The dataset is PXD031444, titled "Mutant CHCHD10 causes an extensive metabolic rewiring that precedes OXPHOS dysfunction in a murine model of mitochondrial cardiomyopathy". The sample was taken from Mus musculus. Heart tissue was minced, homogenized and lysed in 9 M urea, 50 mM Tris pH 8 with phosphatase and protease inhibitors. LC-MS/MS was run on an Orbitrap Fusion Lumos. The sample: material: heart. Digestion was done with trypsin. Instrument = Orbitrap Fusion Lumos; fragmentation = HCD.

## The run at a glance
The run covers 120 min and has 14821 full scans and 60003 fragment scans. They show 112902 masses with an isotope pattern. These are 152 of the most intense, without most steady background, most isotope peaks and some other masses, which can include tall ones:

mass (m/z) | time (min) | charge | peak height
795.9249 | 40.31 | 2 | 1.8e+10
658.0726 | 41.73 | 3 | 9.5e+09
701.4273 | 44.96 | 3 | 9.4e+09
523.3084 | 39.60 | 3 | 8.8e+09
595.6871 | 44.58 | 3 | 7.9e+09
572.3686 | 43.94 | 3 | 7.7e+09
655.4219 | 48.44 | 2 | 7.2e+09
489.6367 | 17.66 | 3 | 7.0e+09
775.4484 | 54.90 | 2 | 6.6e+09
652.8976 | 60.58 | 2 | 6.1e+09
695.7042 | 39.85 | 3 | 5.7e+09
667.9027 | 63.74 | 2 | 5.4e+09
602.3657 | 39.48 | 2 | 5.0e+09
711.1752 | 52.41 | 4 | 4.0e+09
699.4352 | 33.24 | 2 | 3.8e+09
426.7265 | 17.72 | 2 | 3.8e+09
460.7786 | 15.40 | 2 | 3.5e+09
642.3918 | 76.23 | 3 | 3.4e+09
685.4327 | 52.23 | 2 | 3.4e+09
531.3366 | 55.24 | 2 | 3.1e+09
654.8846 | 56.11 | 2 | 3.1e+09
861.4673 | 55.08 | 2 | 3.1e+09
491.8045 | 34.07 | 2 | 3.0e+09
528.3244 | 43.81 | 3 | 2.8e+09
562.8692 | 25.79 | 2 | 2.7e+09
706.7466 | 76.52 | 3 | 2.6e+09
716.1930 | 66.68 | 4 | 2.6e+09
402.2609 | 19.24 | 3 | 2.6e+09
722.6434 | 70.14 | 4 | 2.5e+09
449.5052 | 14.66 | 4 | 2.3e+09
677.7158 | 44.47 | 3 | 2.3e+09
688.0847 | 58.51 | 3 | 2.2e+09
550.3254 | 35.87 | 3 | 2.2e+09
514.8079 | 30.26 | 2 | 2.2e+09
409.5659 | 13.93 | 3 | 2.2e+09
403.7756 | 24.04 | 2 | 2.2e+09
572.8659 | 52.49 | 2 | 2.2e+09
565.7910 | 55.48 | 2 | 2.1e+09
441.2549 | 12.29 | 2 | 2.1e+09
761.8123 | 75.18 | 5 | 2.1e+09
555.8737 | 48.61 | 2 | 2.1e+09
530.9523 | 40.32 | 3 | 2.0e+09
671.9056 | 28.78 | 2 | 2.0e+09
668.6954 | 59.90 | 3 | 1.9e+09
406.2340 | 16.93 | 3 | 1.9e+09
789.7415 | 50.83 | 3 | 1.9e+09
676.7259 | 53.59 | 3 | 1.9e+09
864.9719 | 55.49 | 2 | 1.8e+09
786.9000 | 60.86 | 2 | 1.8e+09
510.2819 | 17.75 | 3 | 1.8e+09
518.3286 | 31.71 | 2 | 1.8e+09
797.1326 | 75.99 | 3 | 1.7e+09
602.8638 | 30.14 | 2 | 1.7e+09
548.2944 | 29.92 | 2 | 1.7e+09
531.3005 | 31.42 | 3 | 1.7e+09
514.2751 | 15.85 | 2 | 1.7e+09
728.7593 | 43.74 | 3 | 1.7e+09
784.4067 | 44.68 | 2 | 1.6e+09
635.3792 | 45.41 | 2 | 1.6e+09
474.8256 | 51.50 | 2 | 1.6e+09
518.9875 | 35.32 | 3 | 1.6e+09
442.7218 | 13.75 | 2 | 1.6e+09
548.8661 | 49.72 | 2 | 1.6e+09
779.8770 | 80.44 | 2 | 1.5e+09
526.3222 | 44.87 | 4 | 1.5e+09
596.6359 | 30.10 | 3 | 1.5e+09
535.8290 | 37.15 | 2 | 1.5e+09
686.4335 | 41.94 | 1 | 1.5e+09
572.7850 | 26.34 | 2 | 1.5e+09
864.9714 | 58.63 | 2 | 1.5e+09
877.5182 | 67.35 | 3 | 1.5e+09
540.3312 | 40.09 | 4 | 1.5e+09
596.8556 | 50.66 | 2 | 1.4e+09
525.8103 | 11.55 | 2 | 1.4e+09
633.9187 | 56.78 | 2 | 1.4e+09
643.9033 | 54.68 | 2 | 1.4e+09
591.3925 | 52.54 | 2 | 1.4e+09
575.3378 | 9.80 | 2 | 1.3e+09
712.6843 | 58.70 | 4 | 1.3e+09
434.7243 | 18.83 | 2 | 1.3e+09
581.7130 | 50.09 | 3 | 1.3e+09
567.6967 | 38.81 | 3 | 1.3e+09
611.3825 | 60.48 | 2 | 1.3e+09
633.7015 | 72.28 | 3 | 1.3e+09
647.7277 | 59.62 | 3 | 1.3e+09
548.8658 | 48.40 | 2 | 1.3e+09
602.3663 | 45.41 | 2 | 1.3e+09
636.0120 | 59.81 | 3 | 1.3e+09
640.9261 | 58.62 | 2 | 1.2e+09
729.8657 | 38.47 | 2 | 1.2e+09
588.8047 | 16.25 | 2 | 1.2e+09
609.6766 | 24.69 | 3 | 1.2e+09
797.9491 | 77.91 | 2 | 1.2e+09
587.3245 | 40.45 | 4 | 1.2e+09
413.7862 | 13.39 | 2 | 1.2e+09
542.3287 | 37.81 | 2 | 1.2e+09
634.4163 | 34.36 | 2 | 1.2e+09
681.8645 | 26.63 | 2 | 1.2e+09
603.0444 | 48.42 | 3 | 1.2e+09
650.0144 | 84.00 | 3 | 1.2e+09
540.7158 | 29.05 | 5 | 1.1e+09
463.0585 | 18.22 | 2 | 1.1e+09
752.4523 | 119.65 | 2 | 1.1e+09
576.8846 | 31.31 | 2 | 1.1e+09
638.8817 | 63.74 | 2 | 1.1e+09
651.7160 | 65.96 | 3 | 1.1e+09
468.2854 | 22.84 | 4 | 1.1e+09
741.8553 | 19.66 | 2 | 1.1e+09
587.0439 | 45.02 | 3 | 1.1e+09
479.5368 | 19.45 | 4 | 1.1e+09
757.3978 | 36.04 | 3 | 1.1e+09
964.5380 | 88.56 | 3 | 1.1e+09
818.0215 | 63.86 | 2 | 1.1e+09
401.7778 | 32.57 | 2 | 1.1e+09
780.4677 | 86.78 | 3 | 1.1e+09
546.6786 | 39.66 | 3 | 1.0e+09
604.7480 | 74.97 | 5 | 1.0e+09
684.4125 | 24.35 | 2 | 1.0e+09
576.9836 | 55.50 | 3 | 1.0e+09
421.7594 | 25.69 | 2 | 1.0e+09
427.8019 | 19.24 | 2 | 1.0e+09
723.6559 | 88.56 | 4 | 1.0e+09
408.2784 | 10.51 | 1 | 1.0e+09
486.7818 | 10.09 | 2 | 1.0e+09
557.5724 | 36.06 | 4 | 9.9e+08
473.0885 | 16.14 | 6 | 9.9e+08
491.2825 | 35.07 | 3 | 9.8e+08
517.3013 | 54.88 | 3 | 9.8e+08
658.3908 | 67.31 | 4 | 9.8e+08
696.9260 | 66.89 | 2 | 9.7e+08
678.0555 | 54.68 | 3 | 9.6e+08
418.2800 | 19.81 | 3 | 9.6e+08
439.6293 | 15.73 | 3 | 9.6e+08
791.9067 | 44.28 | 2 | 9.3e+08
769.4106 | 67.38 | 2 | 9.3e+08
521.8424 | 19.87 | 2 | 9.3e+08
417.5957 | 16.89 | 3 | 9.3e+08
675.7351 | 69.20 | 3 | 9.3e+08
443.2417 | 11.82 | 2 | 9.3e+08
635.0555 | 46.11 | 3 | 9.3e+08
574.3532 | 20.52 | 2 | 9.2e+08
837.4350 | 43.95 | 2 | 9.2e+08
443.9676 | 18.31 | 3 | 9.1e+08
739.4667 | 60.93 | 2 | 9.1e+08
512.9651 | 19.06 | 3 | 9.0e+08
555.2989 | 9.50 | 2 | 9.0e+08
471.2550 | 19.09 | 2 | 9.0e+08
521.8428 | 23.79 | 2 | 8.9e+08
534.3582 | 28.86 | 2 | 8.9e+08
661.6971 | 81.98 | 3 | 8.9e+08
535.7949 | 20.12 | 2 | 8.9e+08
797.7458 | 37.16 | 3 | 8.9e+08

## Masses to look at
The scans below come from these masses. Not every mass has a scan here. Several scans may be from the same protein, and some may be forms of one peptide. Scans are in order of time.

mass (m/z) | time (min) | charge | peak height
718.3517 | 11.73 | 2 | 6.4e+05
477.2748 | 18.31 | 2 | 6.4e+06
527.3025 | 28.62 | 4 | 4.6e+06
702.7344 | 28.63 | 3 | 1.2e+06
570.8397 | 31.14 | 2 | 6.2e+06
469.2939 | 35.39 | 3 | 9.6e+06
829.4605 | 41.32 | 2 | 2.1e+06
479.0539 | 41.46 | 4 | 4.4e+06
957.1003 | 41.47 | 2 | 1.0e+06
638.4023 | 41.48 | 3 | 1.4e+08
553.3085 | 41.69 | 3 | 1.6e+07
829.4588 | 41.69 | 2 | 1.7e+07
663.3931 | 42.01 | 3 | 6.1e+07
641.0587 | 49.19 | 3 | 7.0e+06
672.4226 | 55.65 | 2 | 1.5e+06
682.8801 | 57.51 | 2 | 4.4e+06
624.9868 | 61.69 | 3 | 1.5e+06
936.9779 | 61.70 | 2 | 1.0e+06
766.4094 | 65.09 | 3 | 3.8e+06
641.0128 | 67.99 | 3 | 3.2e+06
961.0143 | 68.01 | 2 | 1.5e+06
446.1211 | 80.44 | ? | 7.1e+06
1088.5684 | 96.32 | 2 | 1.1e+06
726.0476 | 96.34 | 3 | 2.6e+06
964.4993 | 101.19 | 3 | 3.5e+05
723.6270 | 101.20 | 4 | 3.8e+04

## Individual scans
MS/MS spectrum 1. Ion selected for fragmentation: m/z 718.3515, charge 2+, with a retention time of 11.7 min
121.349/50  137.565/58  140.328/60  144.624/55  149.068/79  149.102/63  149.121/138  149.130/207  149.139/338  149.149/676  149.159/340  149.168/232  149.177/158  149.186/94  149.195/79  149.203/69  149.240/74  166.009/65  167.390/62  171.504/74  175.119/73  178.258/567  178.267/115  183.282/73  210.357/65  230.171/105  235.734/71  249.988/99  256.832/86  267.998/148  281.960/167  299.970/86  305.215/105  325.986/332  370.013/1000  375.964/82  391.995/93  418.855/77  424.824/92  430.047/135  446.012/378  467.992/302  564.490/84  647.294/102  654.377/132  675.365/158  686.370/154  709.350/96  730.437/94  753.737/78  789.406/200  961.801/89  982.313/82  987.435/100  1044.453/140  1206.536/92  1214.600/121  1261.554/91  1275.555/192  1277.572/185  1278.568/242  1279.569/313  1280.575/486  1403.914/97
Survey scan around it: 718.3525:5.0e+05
Interpreted peaks:
m/z 175.119: y1 +R
m/z 647.294: y6
m/z 987.435: y9 +PEN
m/z 1044.453: y10 +G
m/z 675.365: b4
m/z 789.406: b5 +N
m/z 709.350: parent-H2O^2+
m/z 305.215: whole tag
First choice: [TMTpro]-SGPENPGSAC[Carbamidomethyl]R [90%]
Protein: Coagulation factor V (F5, O88783)

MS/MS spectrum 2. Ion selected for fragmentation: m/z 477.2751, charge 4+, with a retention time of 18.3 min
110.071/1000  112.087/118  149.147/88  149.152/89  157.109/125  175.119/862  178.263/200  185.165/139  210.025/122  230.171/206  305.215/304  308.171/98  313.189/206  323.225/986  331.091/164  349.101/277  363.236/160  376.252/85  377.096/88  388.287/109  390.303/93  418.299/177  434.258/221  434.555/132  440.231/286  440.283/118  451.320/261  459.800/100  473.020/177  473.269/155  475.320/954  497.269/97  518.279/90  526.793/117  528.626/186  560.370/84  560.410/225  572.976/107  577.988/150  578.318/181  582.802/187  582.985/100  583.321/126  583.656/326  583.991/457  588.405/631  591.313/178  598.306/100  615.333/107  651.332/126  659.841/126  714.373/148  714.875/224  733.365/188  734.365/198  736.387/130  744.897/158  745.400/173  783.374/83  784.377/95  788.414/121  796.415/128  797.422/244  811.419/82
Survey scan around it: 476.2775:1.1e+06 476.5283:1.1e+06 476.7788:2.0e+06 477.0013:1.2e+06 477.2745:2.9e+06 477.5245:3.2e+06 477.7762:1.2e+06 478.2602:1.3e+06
Interpreted peaks:
m/z 451.320: y1 +K[TMTpro]
m/z 313.189: y5^3+
m/z 526.793: y6^2+ +D
m/z 591.313: y7^2+ +E
m/z 659.841: y8^2+ +H
m/z 440.231: y8^3+
m/z 744.897: y10^2+ +GI
m/z 418.299: b1 +[TMTpro]-L
m/z 475.320: b2 +G
m/z 588.405: b3 +I
m/z 363.236: b4^2+ +H
m/z 518.279: y6-NH3^2+
m/z 582.802: y7-NH3^2+
m/z 651.332: y8-NH3^2+
m/z 736.387: y10-NH3^2+
m/z 390.303: a1
m/z 560.410: a3
m/z 473.020: parent-NH3^4+
m/z 308.171: int. GIH
m/z 110.071: H immonium
m/z 112.087: R-NH3 immonium
m/z 305.215: whole tag
m/z 473.269: parent-NH3^4+ 13C
m/z 745.400: y10^2+ 13C
First choice: [TMTpro]-LGIHEDSQN[Deamidated]RK[TMTpro] [45%]; else [TMTpro]-LGIHEDSQ[Deamidated]NRK[TMTpro] [40%]
Protein: Heat shock protein HSP 90-alpha (Hsp90aa1, P07901)

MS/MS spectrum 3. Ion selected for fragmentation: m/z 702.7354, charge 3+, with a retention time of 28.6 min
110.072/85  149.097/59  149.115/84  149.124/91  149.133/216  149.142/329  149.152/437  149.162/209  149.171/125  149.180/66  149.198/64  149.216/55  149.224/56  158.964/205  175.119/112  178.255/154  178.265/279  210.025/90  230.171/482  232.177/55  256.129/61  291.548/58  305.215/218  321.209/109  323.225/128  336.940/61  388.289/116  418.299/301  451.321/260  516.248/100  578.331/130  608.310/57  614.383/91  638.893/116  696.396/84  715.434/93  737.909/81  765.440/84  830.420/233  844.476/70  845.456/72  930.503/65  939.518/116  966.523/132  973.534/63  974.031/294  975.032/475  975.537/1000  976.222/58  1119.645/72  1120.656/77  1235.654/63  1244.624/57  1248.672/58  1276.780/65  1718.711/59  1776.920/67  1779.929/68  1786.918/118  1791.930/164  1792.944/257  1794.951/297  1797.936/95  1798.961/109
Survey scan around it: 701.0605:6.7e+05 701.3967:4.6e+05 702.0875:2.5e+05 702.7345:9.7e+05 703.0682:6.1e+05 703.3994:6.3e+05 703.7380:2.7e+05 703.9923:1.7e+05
Interpreted peaks:
m/z 451.321: y1 +K[TMTpro]
m/z 614.383: y2 +Y
m/z 715.434: y3 +T
m/z 844.476: y4 +E
m/z 1276.780: y5 +K[TMTpro]
m/z 638.893: y5^2+
m/z 418.299: b1 +[TMTpro]-L
m/z 578.331: b2 +C[Carbamidomethyl]
m/z 830.420: b4 +HD
m/z 737.909: b7-H2O^2+
m/z 110.072: H immonium
m/z 305.215: whole tag
First choice: [TMTpro]-LC[Carbamidomethyl]HDK[TMTpro]ETYK[TMTpro] [99%]
Protein: Integral membrane protein 2B (Itm2b, O89051)

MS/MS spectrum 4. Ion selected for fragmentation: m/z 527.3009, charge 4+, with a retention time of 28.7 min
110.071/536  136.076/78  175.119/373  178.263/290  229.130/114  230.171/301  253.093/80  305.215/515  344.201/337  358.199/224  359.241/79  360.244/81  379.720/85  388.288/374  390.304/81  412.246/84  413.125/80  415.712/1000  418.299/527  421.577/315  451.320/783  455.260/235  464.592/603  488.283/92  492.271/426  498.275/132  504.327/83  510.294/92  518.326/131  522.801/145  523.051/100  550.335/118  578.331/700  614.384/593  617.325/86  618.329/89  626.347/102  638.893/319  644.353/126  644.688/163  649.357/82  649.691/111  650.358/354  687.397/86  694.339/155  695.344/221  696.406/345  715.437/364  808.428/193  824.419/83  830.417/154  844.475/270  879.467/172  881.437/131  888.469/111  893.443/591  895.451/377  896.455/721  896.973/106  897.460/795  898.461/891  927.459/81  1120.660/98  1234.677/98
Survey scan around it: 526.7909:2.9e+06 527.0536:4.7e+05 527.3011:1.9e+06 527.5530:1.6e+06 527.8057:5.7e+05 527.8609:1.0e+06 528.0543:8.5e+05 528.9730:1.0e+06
The same neutral mass as scan 3, at another charge and at about the same time. Recurring here: scan 3's b1, b2, b4, y1, y2, y3, y4 and y5^2+.
Interpreted peaks:
m/z 451.320: y1 +K[TMTpro]
m/z 614.384: y2 +Y
m/z 715.437: y3 +T
m/z 844.475: y4 +E
m/z 638.893: y5^2+ +K[TMTpro]
m/z 696.406: y6^2+ +D
m/z 510.294: y7^3+ +H
m/z 418.299: b1 +[TMTpro]-L
m/z 578.331: b2 +C[Carbamidomethyl]
m/z 358.199: b3^2+ +H
m/z 830.417: b4 +D
m/z 415.712: b4^2+
m/z 421.577: b5^3+ +K[TMTpro]
m/z 464.592: b6^3+ +E
m/z 498.275: b7^3+ +T
m/z 390.304: a1
m/z 550.335: a2
m/z 687.397: a3
m/z 522.801: parent-H2O^4+
m/z 523.051: parent-NH3^4+
m/z 253.093: int. HD
m/z 413.125: int. C[Carbamidomethyl]HD
m/z 110.071: H immonium
m/z 136.076: Y immonium
m/z 305.215: whole tag
First choice: [TMTpro]-LC[Carbamidomethyl]HDK[TMTpro]ETYK[TMTpro] [99%]
Protein: Integral membrane protein 2B (Itm2b, O89051)

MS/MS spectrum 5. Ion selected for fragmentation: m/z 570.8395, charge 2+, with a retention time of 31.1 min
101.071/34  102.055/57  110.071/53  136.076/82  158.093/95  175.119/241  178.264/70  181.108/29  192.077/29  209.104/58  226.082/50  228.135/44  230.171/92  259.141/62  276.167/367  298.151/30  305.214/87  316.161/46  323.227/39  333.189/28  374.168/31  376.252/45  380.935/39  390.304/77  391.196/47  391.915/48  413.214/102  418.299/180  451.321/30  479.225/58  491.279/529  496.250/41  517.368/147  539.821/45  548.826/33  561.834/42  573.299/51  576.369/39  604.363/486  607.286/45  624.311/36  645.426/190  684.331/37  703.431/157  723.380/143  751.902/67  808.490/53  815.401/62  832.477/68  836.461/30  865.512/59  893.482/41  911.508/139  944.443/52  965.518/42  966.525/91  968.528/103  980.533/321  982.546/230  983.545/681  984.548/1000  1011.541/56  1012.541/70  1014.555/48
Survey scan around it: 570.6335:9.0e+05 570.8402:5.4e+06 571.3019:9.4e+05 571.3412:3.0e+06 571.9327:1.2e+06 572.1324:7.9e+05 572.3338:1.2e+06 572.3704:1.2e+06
Interpreted peaks:
m/z 175.119: y1 +R
m/z 276.167: y2 +T
m/z 333.189: y3 +G
m/z 496.250: y4 +Y
m/z 624.311: y5 +Q
m/z 723.380: y6 +V
m/z 418.299: b1 +[TMTpro]-I
m/z 517.368: b2 +V
m/z 645.426: b3 +Q
m/z 808.490: b4 +Y
m/z 865.512: b5 +G
m/z 158.093: y1-NH3
m/z 259.141: y2-NH3
m/z 316.161: y3-NH3
m/z 479.225: y4-NH3
m/z 607.286: y5-NH3
m/z 390.304: a1
m/z 561.834: parent-H2O^2+
m/z 391.196: int. VQY
m/z 101.071: Q immonium
m/z 136.076: Y immonium
m/z 305.214: whole tag
First choice: [TMTpro]-IVQYGTR [99%]
Protein: Complement C5 (C5, P06684)

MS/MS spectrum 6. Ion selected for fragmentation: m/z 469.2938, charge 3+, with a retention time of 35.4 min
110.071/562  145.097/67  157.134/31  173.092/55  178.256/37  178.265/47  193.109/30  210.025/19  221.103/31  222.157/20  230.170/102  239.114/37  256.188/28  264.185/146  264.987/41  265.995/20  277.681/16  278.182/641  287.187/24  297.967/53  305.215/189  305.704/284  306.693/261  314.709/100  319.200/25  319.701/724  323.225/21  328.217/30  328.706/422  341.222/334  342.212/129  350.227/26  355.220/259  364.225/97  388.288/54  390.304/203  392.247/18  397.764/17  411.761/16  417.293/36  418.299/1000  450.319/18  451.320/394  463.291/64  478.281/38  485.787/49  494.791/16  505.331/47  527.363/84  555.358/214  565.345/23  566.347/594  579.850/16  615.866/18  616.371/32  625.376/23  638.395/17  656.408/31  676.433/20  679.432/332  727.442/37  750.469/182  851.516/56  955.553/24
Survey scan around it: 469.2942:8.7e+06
Interpreted peaks:
m/z 451.320: y1 +K[TMTpro]
m/z 566.347: y2 +D
m/z 679.432: y3 +L
m/z 750.469: y4 +A
m/z 851.516: y5 +T
m/z 494.791: y6^2+ +H
m/z 418.299: b1 +[TMTpro]-I
m/z 555.358: b2 +H
m/z 278.182: b2^2+
m/z 656.408: b3 +T
m/z 328.706: b3^2+
m/z 727.442: b4 +A
m/z 364.225: b4^2+
m/z 955.553: b6 +LD
m/z 478.281: b6^2+
m/z 485.787: y6-H2O^2+
m/z 638.395: b3-H2O
m/z 319.701: b3-H2O^2+
m/z 355.220: b4-H2O^2+
m/z 411.761: b5-H2O^2+
m/z 390.304: a1
m/z 527.363: a2
m/z 463.291: parent-H2O^3+
m/z 145.097: int. TA-CO
m/z 173.092: int. TA
m/z 221.103: int. HT-H2O
m/z 239.114: int. HT
m/z 110.071: H immonium
m/z 305.215: whole tag
First choice: [TMTpro]-IHTALDK[TMTpro] [99%]
Protein: Complement C5 (C5, P06684)

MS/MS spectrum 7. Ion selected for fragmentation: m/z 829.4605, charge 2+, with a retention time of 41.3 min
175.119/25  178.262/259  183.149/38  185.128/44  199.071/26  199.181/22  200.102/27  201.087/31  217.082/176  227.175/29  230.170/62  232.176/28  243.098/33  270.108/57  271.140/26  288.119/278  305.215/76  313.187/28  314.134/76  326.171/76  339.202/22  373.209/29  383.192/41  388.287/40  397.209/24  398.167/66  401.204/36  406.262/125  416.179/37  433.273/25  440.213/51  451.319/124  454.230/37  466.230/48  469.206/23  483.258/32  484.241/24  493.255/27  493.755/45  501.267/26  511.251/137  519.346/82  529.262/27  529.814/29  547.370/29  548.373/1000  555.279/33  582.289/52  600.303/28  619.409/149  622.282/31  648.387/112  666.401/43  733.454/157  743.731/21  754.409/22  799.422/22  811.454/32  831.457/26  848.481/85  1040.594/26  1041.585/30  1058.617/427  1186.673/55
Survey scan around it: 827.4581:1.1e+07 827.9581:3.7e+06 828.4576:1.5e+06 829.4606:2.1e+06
Interpreted peaks:
m/z 451.319: y1 +K[TMTpro]
m/z 548.373: y2 +P
m/z 619.409: y3 +A
m/z 733.454: y4 +N
m/z 848.481: y5 +D
m/z 1058.617: y7 +PL
m/z 529.814: y7^2+
m/z 1186.673: y9 +GA
m/z 217.082: b2 +SE
m/z 288.119: b3 +A
m/z 401.204: b4 +L
m/z 529.262: b6 +AG
m/z 600.303: b7 +A
m/z 831.457: y5-NH3
m/z 1041.585: y7-NH3
m/z 199.071: b2-H2O
m/z 270.108: b3-H2O
m/z 383.192: b4-H2O
m/z 454.230: b5-H2O
m/z 511.251: b6-H2O
m/z 582.289: b7-H2O
m/z 373.209: a4
m/z 501.267: a6
m/z 185.128: int. AL
m/z 200.102: int. AGA
m/z 201.087: int. EA
m/z 313.187: int. ALAG
m/z 326.171: int. PLD
m/z 339.202: int. GAPL
m/z 397.209: int. APLD
m/z 398.167: int. DNAP
m/z 440.213: int. PLDN
m/z 305.215: whole tag
First choice: SEALAGAPLDNAPK[TMTpro] [99%]
Protein: Large ribosomal subunit protein bL12m (Mrpl12, Q9DB15)

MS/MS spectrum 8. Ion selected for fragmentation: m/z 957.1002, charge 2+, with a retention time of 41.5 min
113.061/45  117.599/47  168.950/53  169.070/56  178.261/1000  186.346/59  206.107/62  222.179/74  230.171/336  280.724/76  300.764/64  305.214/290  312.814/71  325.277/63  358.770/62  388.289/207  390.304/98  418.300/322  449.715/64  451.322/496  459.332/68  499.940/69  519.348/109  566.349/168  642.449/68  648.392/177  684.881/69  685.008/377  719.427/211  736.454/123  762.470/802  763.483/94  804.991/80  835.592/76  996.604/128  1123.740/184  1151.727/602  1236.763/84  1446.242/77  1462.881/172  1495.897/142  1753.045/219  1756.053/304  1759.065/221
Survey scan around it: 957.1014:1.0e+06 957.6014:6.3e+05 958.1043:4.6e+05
Interpreted peaks:
m/z 451.322: y1 +K[TMTpro]
m/z 566.349: y2 +D
m/z 762.470: y4 +PV
m/z 1495.897: y8
m/z 418.300: b1 +[TMTpro]-L
m/z 519.348: b2 +T
m/z 648.392: b3 +E
m/z 719.427: b4 +A
m/z 1151.727: b5 +K[TMTpro]
m/z 1462.881: b8 +PVD
m/z 390.304: a1
m/z 1123.740: a5
m/z 305.214: whole tag
First choice: [TMTpro]-LTEAK[TMTpro]PVDK[TMTpro] [99%]
Protein: Large ribosomal subunit protein bL12m (Mrpl12, Q9DB15)

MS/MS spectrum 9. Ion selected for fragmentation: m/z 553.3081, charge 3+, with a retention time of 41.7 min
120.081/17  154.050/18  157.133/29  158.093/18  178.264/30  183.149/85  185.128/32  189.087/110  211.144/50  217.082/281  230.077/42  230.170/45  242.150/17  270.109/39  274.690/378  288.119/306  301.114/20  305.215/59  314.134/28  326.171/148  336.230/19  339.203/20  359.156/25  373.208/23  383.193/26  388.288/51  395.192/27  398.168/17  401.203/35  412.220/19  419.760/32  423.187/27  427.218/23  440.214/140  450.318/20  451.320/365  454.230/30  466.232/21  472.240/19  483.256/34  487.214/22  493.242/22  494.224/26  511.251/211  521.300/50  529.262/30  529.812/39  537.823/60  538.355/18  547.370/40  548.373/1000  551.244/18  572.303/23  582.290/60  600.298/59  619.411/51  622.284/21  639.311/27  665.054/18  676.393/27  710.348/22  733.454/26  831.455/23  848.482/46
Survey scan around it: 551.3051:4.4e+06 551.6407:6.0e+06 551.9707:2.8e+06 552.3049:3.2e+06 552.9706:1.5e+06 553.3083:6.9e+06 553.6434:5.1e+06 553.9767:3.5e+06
The same neutral mass as scan 7, in a different charge state and at about the same time. The peaks in common include scan 7's b6, b7, y1, y2, y3, y4, y5 and y7^2+.
Interpreted peaks:
m/z 451.320: y1 +K[TMTpro]
m/z 548.373: y2 +P
m/z 274.690: y2^2+
m/z 619.411: y3 +A
m/z 733.454: y4 +N
m/z 848.482: y5 +D
m/z 529.812: y7^2+ +PL
m/z 217.082: b2 +SE
m/z 288.119: b3 +A
m/z 401.203: b4 +L
m/z 472.240: b5 +A
m/z 529.262: b6 +G
m/z 600.298: b7 +A
m/z 831.455: y5-NH3
m/z 521.300: y7-NH3^2+
m/z 270.109: b3-H2O
m/z 383.193: b4-H2O
m/z 454.230: b5-H2O
m/z 511.251: b6-H2O
m/z 582.290: b7-H2O
m/z 189.087: a2
m/z 373.208: a4
m/z 572.303: a7
m/z 157.133: int. AL-CO
m/z 183.149: int. PL-CO
m/z 185.128: int. AL
m/z 211.144: int. PL
m/z 230.077: int. DN
m/z 242.150: int. LAG
m/z 301.114: int. DNA
m/z 326.171: int. PLD
m/z 339.203: int. GAPL
m/z 398.168: int. DNAP
m/z 440.214: int. PLDN
m/z 305.215: whole tag
First choice: SEALAGAPLDNAPK[TMTpro] [99%]
Protein: Large ribosomal subunit protein bL12m (Mrpl12, Q9DB15)

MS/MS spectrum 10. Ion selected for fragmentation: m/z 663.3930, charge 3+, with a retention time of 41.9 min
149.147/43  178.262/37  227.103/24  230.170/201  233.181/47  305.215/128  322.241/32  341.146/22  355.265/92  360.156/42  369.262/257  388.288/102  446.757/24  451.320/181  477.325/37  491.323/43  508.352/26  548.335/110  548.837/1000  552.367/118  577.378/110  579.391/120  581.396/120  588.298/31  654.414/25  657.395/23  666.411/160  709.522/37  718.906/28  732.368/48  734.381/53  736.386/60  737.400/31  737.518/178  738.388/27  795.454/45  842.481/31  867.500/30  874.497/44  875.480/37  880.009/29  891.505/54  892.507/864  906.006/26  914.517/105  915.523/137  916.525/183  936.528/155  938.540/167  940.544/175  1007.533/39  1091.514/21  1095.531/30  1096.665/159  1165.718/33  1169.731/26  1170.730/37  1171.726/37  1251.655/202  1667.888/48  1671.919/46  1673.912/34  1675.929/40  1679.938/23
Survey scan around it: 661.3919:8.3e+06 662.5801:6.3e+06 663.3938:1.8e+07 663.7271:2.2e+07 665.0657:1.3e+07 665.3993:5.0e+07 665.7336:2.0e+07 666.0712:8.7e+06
Interpreted peaks:
m/z 451.320: y1 +K[TMTpro]
m/z 552.367: y2 +T
m/z 666.411: y3 +N
m/z 795.454: y4 +E
m/z 892.507: y5 +P
m/z 446.757: y5^2+
m/z 1007.533: y6 +D
m/z 1251.655: y8 +PF
m/z 737.518: b1 +[TMTpro]-K[TMTpro]
m/z 369.262: b1^2+
m/z 491.323: b3^2+ +PF
m/z 1096.665: b4 +D
m/z 548.837: b4^2+
m/z 718.906: b7^2+ +PEN
m/z 874.497: y5-H2O
m/z 875.480: y5-NH3
m/z 709.522: a1
m/z 657.395: parent-H2O^3+
m/z 227.103: int. PE
m/z 341.146: int. PEN
m/z 360.156: int. PFD
m/z 305.215: whole tag
First choice: [TMTpro]-K[TMTpro]PFDPENTK[TMTpro] [99%]
Protein: Alpha-1-antitrypsin 1-5 (Serpina1e, Q00898)

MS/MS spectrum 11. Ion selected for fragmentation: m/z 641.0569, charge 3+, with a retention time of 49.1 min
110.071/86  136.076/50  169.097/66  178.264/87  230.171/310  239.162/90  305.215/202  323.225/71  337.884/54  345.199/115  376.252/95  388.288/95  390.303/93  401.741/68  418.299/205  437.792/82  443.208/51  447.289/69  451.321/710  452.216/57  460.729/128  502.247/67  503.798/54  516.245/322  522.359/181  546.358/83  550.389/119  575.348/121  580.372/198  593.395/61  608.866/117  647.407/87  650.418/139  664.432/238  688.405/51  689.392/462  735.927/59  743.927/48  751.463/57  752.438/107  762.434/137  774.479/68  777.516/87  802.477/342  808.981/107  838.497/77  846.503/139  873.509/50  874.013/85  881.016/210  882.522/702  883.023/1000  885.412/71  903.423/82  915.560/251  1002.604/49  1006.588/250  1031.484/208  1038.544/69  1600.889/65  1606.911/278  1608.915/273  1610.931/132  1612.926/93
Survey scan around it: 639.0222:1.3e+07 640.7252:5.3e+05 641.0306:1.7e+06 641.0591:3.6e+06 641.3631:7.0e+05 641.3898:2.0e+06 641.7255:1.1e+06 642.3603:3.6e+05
Interpreted peaks:
m/z 451.321: y1 +K[TMTpro]
m/z 580.372: y4^2+ +FEK[TMTpro]
m/z 688.405: y6^2+ +TD
m/z 752.438: y7^2+ +Q
m/z 418.299: b1 +[TMTpro]-I
m/z 546.358: b2 +Q
m/z 647.407: b3 +T
m/z 762.434: b4 +D
m/z 1038.544: b6 +FE
m/z 735.927: b7^2+ +K[TMTpro]
m/z 743.927: y7-NH3^2+
m/z 390.303: a1
m/z 305.215: whole tag
First choice: [TMTpro]-IQTDFEK[TMTpro]K[TMTpro] [99%]
Protein: Splicing factor 3A subunit 3 (Sf3a3, Q9D554)

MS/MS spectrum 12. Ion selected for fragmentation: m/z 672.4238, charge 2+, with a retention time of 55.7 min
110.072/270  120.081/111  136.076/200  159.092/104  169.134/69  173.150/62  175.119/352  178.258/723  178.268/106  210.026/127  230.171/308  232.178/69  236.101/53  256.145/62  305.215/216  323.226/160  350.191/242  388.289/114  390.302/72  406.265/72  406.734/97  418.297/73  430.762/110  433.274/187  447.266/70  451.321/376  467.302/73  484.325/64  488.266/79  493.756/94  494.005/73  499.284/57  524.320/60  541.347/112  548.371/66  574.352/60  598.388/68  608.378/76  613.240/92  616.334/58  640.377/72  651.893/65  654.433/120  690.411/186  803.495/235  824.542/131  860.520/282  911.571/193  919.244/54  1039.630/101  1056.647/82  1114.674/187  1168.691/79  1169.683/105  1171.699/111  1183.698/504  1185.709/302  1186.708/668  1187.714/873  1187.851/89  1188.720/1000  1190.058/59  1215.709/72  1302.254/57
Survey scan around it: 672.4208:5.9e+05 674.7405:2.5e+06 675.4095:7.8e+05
Interpreted peaks:
m/z 175.119: y1 +R
m/z 484.325: y4 +PVI
m/z 541.347: y5 +G
m/z 654.433: y6 +L
m/z 824.542: y8 +GI
m/z 911.571: y9 +S
m/z 433.274: b1 +[TMTpro]-Q
m/z 690.411: b4 +SGI
m/z 803.495: b5 +L
m/z 860.520: b6 +G
m/z 1056.647: b8 +PV
m/z 467.302: y4-NH3
m/z 524.320: y5-NH3
m/z 305.215: whole tag
First choice: [TMTpro]-QSGILGPVIR [99%]
Protein: Coagulation factor V (F5, O88783)

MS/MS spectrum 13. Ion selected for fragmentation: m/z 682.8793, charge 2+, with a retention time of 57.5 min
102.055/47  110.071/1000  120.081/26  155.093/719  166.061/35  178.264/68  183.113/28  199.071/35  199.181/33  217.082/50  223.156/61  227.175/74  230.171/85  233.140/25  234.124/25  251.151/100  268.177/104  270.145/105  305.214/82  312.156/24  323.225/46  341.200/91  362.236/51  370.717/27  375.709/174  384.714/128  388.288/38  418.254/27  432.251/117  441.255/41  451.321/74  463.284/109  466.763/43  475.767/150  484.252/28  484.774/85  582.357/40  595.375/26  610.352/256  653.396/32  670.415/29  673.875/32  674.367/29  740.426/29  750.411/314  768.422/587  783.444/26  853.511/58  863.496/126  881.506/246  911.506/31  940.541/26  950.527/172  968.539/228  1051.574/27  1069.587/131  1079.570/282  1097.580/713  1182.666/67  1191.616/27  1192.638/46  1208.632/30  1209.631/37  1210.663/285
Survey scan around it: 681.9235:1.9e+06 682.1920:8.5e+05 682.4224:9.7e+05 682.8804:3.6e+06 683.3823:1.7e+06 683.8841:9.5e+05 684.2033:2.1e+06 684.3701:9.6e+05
Interpreted peaks:
m/z 432.251: y4
m/z 362.236: b1 +[TMTpro]-G
m/z 463.284: b2 +T
m/z 610.352: b3 +F
m/z 582.357: a3
m/z 673.875: parent-H2O^2+
m/z 674.367: parent-NH3^2+
m/z 102.055: E immonium
m/z 120.081: F immonium
m/z 305.214: whole tag
First choice: [TMTpro]-GTFPEPSGLR [25%]
Protein: Uncharacterized protein (D030018L15Rik, Q3UX00), if the peptide is right

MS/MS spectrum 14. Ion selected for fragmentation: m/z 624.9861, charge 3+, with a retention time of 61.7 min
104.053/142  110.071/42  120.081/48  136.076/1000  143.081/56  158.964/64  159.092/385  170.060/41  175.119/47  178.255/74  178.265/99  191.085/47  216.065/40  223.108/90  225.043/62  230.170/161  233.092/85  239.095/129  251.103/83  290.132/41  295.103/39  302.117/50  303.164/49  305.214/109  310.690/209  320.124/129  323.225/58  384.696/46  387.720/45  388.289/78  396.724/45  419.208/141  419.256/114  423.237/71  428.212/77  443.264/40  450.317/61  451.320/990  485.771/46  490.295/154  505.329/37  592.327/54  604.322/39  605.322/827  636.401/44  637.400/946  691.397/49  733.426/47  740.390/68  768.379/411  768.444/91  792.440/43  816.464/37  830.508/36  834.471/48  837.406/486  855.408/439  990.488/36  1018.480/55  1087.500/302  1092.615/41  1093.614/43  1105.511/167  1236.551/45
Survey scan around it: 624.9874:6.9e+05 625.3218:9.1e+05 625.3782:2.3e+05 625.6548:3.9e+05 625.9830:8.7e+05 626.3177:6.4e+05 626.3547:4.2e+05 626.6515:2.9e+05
Interpreted peaks:
m/z 451.320: y1 +K[TMTpro]
m/z 637.400: y2 +W
m/z 768.444: y3 +M
m/z 419.256: b1 +[TMTpro]-N
m/z 490.295: b2 +A
m/z 605.322: b3 +D
m/z 768.379: b4 +Y
m/z 1018.480: b6 +SY
m/z 1105.511: b7 +S
m/z 1236.551: b8 +M
m/z 310.690: y2-NH3^2+
m/z 837.406: b5-H2O
m/z 1087.500: b7-H2O
m/z 740.390: a4
m/z 990.488: a6
m/z 223.108: int. YS-CO
m/z 233.092: int. YS-H2O
m/z 251.103: int. YS
m/z 104.053: M immonium
m/z 136.076: Y immonium
m/z 159.092: W immonium
m/z 305.214: whole tag
First choice: [TMTpro]-NADYSYSMWK[TMTpro] [99%]
Protein: Complement C5 (C5, P06684)

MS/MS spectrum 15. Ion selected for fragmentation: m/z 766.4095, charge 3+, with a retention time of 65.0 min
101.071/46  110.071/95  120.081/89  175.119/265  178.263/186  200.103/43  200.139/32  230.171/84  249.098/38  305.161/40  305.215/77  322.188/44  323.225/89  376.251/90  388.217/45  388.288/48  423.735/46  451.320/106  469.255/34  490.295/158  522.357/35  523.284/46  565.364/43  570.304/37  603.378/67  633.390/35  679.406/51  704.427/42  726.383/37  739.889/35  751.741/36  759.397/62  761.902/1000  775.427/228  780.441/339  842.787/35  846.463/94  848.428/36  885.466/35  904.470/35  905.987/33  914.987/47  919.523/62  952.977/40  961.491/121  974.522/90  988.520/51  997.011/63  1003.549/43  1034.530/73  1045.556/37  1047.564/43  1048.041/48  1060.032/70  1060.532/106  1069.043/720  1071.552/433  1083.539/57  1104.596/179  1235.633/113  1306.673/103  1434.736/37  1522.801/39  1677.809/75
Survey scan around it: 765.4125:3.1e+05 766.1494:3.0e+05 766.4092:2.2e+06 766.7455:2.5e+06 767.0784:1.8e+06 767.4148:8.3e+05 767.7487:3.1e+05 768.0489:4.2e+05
Interpreted peaks:
m/z 175.119: y1 +R
m/z 322.188: y2 +F
m/z 469.255: y3 +F
m/z 570.304: y4 +T
m/z 780.441: y6 +PI
m/z 726.383: y12^2+
m/z 1522.801: y13 +A
m/z 761.902: y13^2+
m/z 904.470: y16^2+ +IGD
m/z 961.491: y17^2+ +N
m/z 376.251: b1 +[TMTpro]-A
m/z 490.295: b2 +N
m/z 603.378: b3 +I
m/z 775.427: b5 +GD
m/z 846.463: b6 +A
m/z 974.522: b7 +Q
m/z 1045.556: b8 +A
m/z 759.397: b12^2+
m/z 914.987: b15^2+ +PIT
m/z 988.520: b16^2+ +F
m/z 305.161: y2-NH3
m/z 919.523: y7-NH3
m/z 1104.596: y9-NH3
m/z 1235.633: y10-NH3
m/z 1306.673: y11-NH3
m/z 1434.736: y12-NH3
m/z 1677.809: y15-NH3
m/z 952.977: y17-NH3^2+
m/z 905.987: b15-H2O^2+
m/z 200.103: int. AQ
m/z 101.071: Q immonium
m/z 120.081: F immonium
m/z 305.215: whole tag
First choice: [TMTpro]-ANIGDAQAMGQRPITFFR [99%]
Protein: Alanine aminotransferase 1 (Gpt, Q8QZR5)

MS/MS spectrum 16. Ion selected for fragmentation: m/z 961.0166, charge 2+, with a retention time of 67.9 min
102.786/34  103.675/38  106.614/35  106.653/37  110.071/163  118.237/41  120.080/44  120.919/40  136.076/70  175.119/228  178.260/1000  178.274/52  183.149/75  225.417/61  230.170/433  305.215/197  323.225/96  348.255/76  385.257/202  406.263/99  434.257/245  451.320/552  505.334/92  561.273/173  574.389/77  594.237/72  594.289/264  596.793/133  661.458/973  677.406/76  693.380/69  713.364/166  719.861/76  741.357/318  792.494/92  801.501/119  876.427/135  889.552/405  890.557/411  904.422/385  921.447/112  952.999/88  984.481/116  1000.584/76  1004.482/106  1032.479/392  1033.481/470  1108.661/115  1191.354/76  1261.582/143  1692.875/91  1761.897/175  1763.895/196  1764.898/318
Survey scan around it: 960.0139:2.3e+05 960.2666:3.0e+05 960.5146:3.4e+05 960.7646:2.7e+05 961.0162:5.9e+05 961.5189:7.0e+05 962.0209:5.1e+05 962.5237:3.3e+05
Interpreted peaks:
m/z 451.320: y1 +K[TMTpro]
m/z 661.458: y3 +PL
m/z 792.494: y4 +M
m/z 889.552: y5 +P
m/z 434.257: b1 +[TMTpro]-E
m/z 594.289: b2 +C[Carbamidomethyl]
m/z 741.357: b3 +F
m/z 904.422: b4 +Y
m/z 1032.479: b5 +Q
m/z 1000.584: y6-NH3
m/z 406.263: a1
m/z 713.364: a3
m/z 876.427: a4
m/z 1004.482: a5
m/z 120.080: F immonium
m/z 136.076: Y immonium
m/z 305.215: whole tag
m/z 890.557: y5 13C
m/z 1033.481: b5 13C
First choice: [TMTpro]-EC[Carbamidomethyl]FYQPMPLK[TMTpro] [99%]
Protein: Transmembrane emp24 domain-containing protein 5 (Tmed5, Q9CXE7)

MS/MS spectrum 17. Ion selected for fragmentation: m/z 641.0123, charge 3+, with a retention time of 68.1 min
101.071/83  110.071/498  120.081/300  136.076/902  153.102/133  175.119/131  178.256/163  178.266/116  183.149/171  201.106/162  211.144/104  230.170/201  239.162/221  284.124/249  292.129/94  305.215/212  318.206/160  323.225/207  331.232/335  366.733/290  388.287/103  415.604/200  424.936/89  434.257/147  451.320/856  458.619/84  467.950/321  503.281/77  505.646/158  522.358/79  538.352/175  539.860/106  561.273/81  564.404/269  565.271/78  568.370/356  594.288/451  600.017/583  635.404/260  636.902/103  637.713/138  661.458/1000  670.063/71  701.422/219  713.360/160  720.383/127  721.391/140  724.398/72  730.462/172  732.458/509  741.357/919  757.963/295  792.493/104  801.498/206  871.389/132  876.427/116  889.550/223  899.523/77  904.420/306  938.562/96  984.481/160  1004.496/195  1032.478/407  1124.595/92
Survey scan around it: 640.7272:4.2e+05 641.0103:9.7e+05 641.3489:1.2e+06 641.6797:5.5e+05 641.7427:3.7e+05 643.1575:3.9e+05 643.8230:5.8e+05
Same neutral mass as scan 16, in a different charge state and at about the same time. Recurring here: that scan's b2, b3, b4, b5, y1, y3, y4 and y5.
Interpreted peaks:
m/z 451.320: y1 +K[TMTpro]
m/z 564.404: y2 +L
m/z 661.458: y3 +P
m/z 331.232: y3^2+
m/z 792.493: y4 +M
m/z 889.550: y5 +P
m/z 434.257: b1 +[TMTpro]-E
m/z 594.288: b2 +C[Carbamidomethyl]
m/z 741.357: b3 +F
m/z 904.420: b4 +Y
m/z 1032.478: b5 +Q
m/z 713.360: a3
m/z 876.427: a4
m/z 183.149: int. PL-CO
m/z 211.144: int. PL
m/z 292.129: int. YQ
m/z 101.071: Q immonium
m/z 120.081: F immonium
m/z 136.076: Y immonium
m/z 305.215: whole tag
First choice: [TMTpro]-EC[Carbamidomethyl]FYQPMPLK[TMTpro] [99%]
Protein: Transmembrane emp24 domain-containing protein 5 (Tmed5, Q9CXE7)

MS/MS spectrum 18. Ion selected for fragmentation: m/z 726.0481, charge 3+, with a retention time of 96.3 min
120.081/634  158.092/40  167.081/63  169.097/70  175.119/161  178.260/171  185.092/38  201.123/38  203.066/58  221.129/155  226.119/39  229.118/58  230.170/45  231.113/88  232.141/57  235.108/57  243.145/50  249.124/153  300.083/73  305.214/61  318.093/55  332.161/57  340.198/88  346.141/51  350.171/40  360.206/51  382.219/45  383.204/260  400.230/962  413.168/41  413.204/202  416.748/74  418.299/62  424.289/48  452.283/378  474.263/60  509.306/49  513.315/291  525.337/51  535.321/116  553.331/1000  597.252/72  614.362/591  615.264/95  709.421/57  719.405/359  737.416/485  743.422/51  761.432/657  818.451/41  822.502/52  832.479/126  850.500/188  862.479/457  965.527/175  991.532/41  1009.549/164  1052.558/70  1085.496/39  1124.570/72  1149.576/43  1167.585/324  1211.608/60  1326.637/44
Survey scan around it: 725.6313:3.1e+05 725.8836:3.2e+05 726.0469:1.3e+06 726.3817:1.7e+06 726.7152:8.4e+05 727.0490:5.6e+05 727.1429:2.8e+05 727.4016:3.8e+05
Interpreted peaks:
m/z 175.119: y1 +R
m/z 232.141: y2 +G
m/z 400.230: y4 +PA
m/z 513.315: y5 +L
m/z 614.362: y6 +T
m/z 761.432: y7 +F
m/z 862.479: y8 +T
m/z 1009.549: y9 +F
m/z 1124.570: y10 +D
m/z 1211.608: y11 +S
m/z 1326.637: y12 +D
m/z 452.283: b1 +[TMTpro]-F
m/z 553.331: b2 +T
m/z 737.416: b4 +PS
m/z 850.500: b5 +L
m/z 965.527: b6 +D
m/z 1052.558: b7 +S
m/z 1167.585: b8 +D
m/z 158.092: y1-NH3
m/z 382.219: y4-H2O
m/z 383.204: y4-NH3
m/z 743.422: y7-H2O
m/z 991.532: y9-H2O
m/z 535.321: b2-H2O
m/z 719.405: b4-H2O
m/z 1149.576: b8-H2O
m/z 424.289: a1
m/z 525.337: a2
m/z 709.421: a4
m/z 822.502: a5
m/z 167.081: int. PS-H2O
m/z 169.097: int. PA
m/z 185.092: int. PS
m/z 201.123: int. SL
m/z 203.066: int. DS
m/z 221.129: int. FT-CO
m/z 226.119: int. PAG
m/z 229.118: int. LD
m/z 231.113: int. FT-H2O
m/z 249.124: int. FT
m/z 300.083: int. DSD-H2O
m/z 318.093: int. DSD
m/z 332.161: int. TFT-H2O
m/z 350.171: int. TFT
m/z 413.204: int. PSLD
m/z 615.264: int. PSLDSD
m/z 120.081: F immonium
m/z 305.214: whole tag
First choice: [TMTpro]-FTPSLDSDFTFTLPAGR [99%]
Protein: Transmembrane emp24 domain-containing protein 5 (Tmed5, Q9CXE7)

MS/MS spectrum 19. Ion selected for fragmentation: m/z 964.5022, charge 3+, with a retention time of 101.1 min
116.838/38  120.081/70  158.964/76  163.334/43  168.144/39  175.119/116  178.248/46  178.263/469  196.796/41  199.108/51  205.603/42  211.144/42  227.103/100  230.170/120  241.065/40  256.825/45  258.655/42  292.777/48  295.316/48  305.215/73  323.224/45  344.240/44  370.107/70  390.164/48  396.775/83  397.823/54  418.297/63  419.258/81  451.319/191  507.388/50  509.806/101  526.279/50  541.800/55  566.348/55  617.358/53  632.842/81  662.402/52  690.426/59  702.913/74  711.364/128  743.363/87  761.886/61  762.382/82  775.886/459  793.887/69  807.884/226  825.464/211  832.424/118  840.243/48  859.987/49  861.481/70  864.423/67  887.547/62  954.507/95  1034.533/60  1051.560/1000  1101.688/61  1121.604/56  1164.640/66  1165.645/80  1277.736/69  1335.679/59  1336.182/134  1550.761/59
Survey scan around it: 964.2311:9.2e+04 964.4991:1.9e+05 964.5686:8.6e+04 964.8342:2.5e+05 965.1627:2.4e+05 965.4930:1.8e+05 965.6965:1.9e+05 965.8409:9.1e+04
Interpreted peaks:
m/z 175.119: y1 +R
m/z 662.402: y5
m/z 825.464: y6 +Y
m/z 954.507: y7 +E
m/z 1051.560: y8 +P
m/z 526.279: y8^2+
m/z 1164.640: y9 +I
m/z 1277.736: y10 +L
m/z 541.800: b6^2+
m/z 743.363: b9^2+ +NC[Carbamidomethyl]E
m/z 807.884: b10^2+ +E
m/z 864.423: b11^2+ +L
m/z 1034.533: y8-NH3
m/z 690.426: b3-NH3
m/z 1550.761: b10-CH4SO
m/z 390.164: int. PEY
m/z 120.081: F immonium
m/z 305.215: whole tag
m/z 1165.645: y9 13C
First choice: [TMTpro]-RVFIM[Oxidation]DNC[Carbamidomethyl]EELIPEYLNFIR [90%]
Protein: Heat shock protein HSP 90-alpha (Hsp90aa1, P07901)

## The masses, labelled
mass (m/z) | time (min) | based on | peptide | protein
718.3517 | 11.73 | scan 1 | [TMTpro]-SGPENPGSAC[Carbamidomethyl]R | F5
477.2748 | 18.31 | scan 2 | [TMTpro]-LGIHEDSQN[Deamidated]RK[TMTpro] (site uncertain) | Hsp90aa1
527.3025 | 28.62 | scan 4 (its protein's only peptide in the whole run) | [TMTpro]-LC[Carbamidomethyl]HDK[TMTpro]ETYK[TMTpro] | Itm2b (rests on one peptide)
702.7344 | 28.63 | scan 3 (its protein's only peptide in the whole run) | [TMTpro]-LC[Carbamidomethyl]HDK[TMTpro]ETYK[TMTpro] | Itm2b (rests on one peptide)
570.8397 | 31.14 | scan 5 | [TMTpro]-IVQYGTR | C5
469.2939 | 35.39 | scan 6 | [TMTpro]-IHTALDK[TMTpro] | C5
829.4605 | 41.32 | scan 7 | SEALAGAPLDNAPK[TMTpro] | Mrpl12
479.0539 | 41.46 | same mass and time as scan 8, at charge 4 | [TMTpro]-LTEAK[TMTpro]PVDK[TMTpro] | Mrpl12
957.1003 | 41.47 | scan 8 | [TMTpro]-LTEAK[TMTpro]PVDK[TMTpro] | Mrpl12
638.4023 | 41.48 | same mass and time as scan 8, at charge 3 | [TMTpro]-LTEAK[TMTpro]PVDK[TMTpro] | Mrpl12
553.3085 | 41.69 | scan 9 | SEALAGAPLDNAPK[TMTpro] | Mrpl12
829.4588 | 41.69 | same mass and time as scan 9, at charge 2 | SEALAGAPLDNAPK[TMTpro] | Mrpl12
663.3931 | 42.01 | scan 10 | [TMTpro]-K[TMTpro]PFDPENTK[TMTpro] | Serpina1e
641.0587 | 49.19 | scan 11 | [TMTpro]-IQTDFEK[TMTpro]K[TMTpro] | Sf3a3
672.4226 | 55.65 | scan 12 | [TMTpro]-QSGILGPVIR | F5
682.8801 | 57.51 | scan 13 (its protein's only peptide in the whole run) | [TMTpro]-GTFPEPSGLR (only a guess) | Uncharacterized protein (Q3UX00), if the peptide is right (rests on one peptide)
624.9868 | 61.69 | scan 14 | [TMTpro]-NADYSYSMWK[TMTpro] | C5
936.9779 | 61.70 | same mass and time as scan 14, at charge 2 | [TMTpro]-NADYSYSMWK[TMTpro] | C5
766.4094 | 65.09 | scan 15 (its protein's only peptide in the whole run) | [TMTpro]-ANIGDAQAMGQRPITFFR | Gpt (rests on one peptide)
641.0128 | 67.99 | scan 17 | [TMTpro]-EC[Carbamidomethyl]FYQPMPLK[TMTpro] | Tmed5
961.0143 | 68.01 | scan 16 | [TMTpro]-EC[Carbamidomethyl]FYQPMPLK[TMTpro] | Tmed5
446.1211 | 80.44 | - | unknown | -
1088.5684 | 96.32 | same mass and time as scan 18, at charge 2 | [TMTpro]-FTPSLDSDFTFTLPAGR | Tmed5
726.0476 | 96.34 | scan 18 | [TMTpro]-FTPSLDSDFTFTLPAGR | Tmed5
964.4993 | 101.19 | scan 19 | [TMTpro]-RVFIM[Oxidation]DNC[Carbamidomethyl]EELIPEYLNFIR | Hsp90aa1
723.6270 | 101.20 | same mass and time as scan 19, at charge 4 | [TMTpro]-RVFIM[Oxidation]DNC[Carbamidomethyl]EELIPEYLNFIR | Hsp90aa1

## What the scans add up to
- Scans 1 and 12: 2 peptides of Coagulation factor V (F5, O88783). These scans cover residues 414-423 and 1676-1686 of its 2183 residues.
- Scans 2 and 19: 2 peptides of Heat shock protein HSP 90-alpha (Hsp90aa1, P07901). These scans cover residues 368-387 and 448-458 of its 733 residues.
- Scans 5, 6 and 14: 3 peptides of Complement C5 (C5, P06684). These scans cover residues 509-515, 1065-1074 and 1168-1174 of its 1680 residues.
- Scans 7, 8 and 9: 2 peptides of Large ribosomal subunit protein bL12m (Mrpl12, Q9DB15). These scans cover residues 46-59 and 137-145 of its 201 residues.
- Scans 16, 17 and 18: 2 peptides of Transmembrane emp24 domain-containing protein 5 (Tmed5, Q9CXE7). These scans cover residues 28-44 and 46-55 of its 229 residues.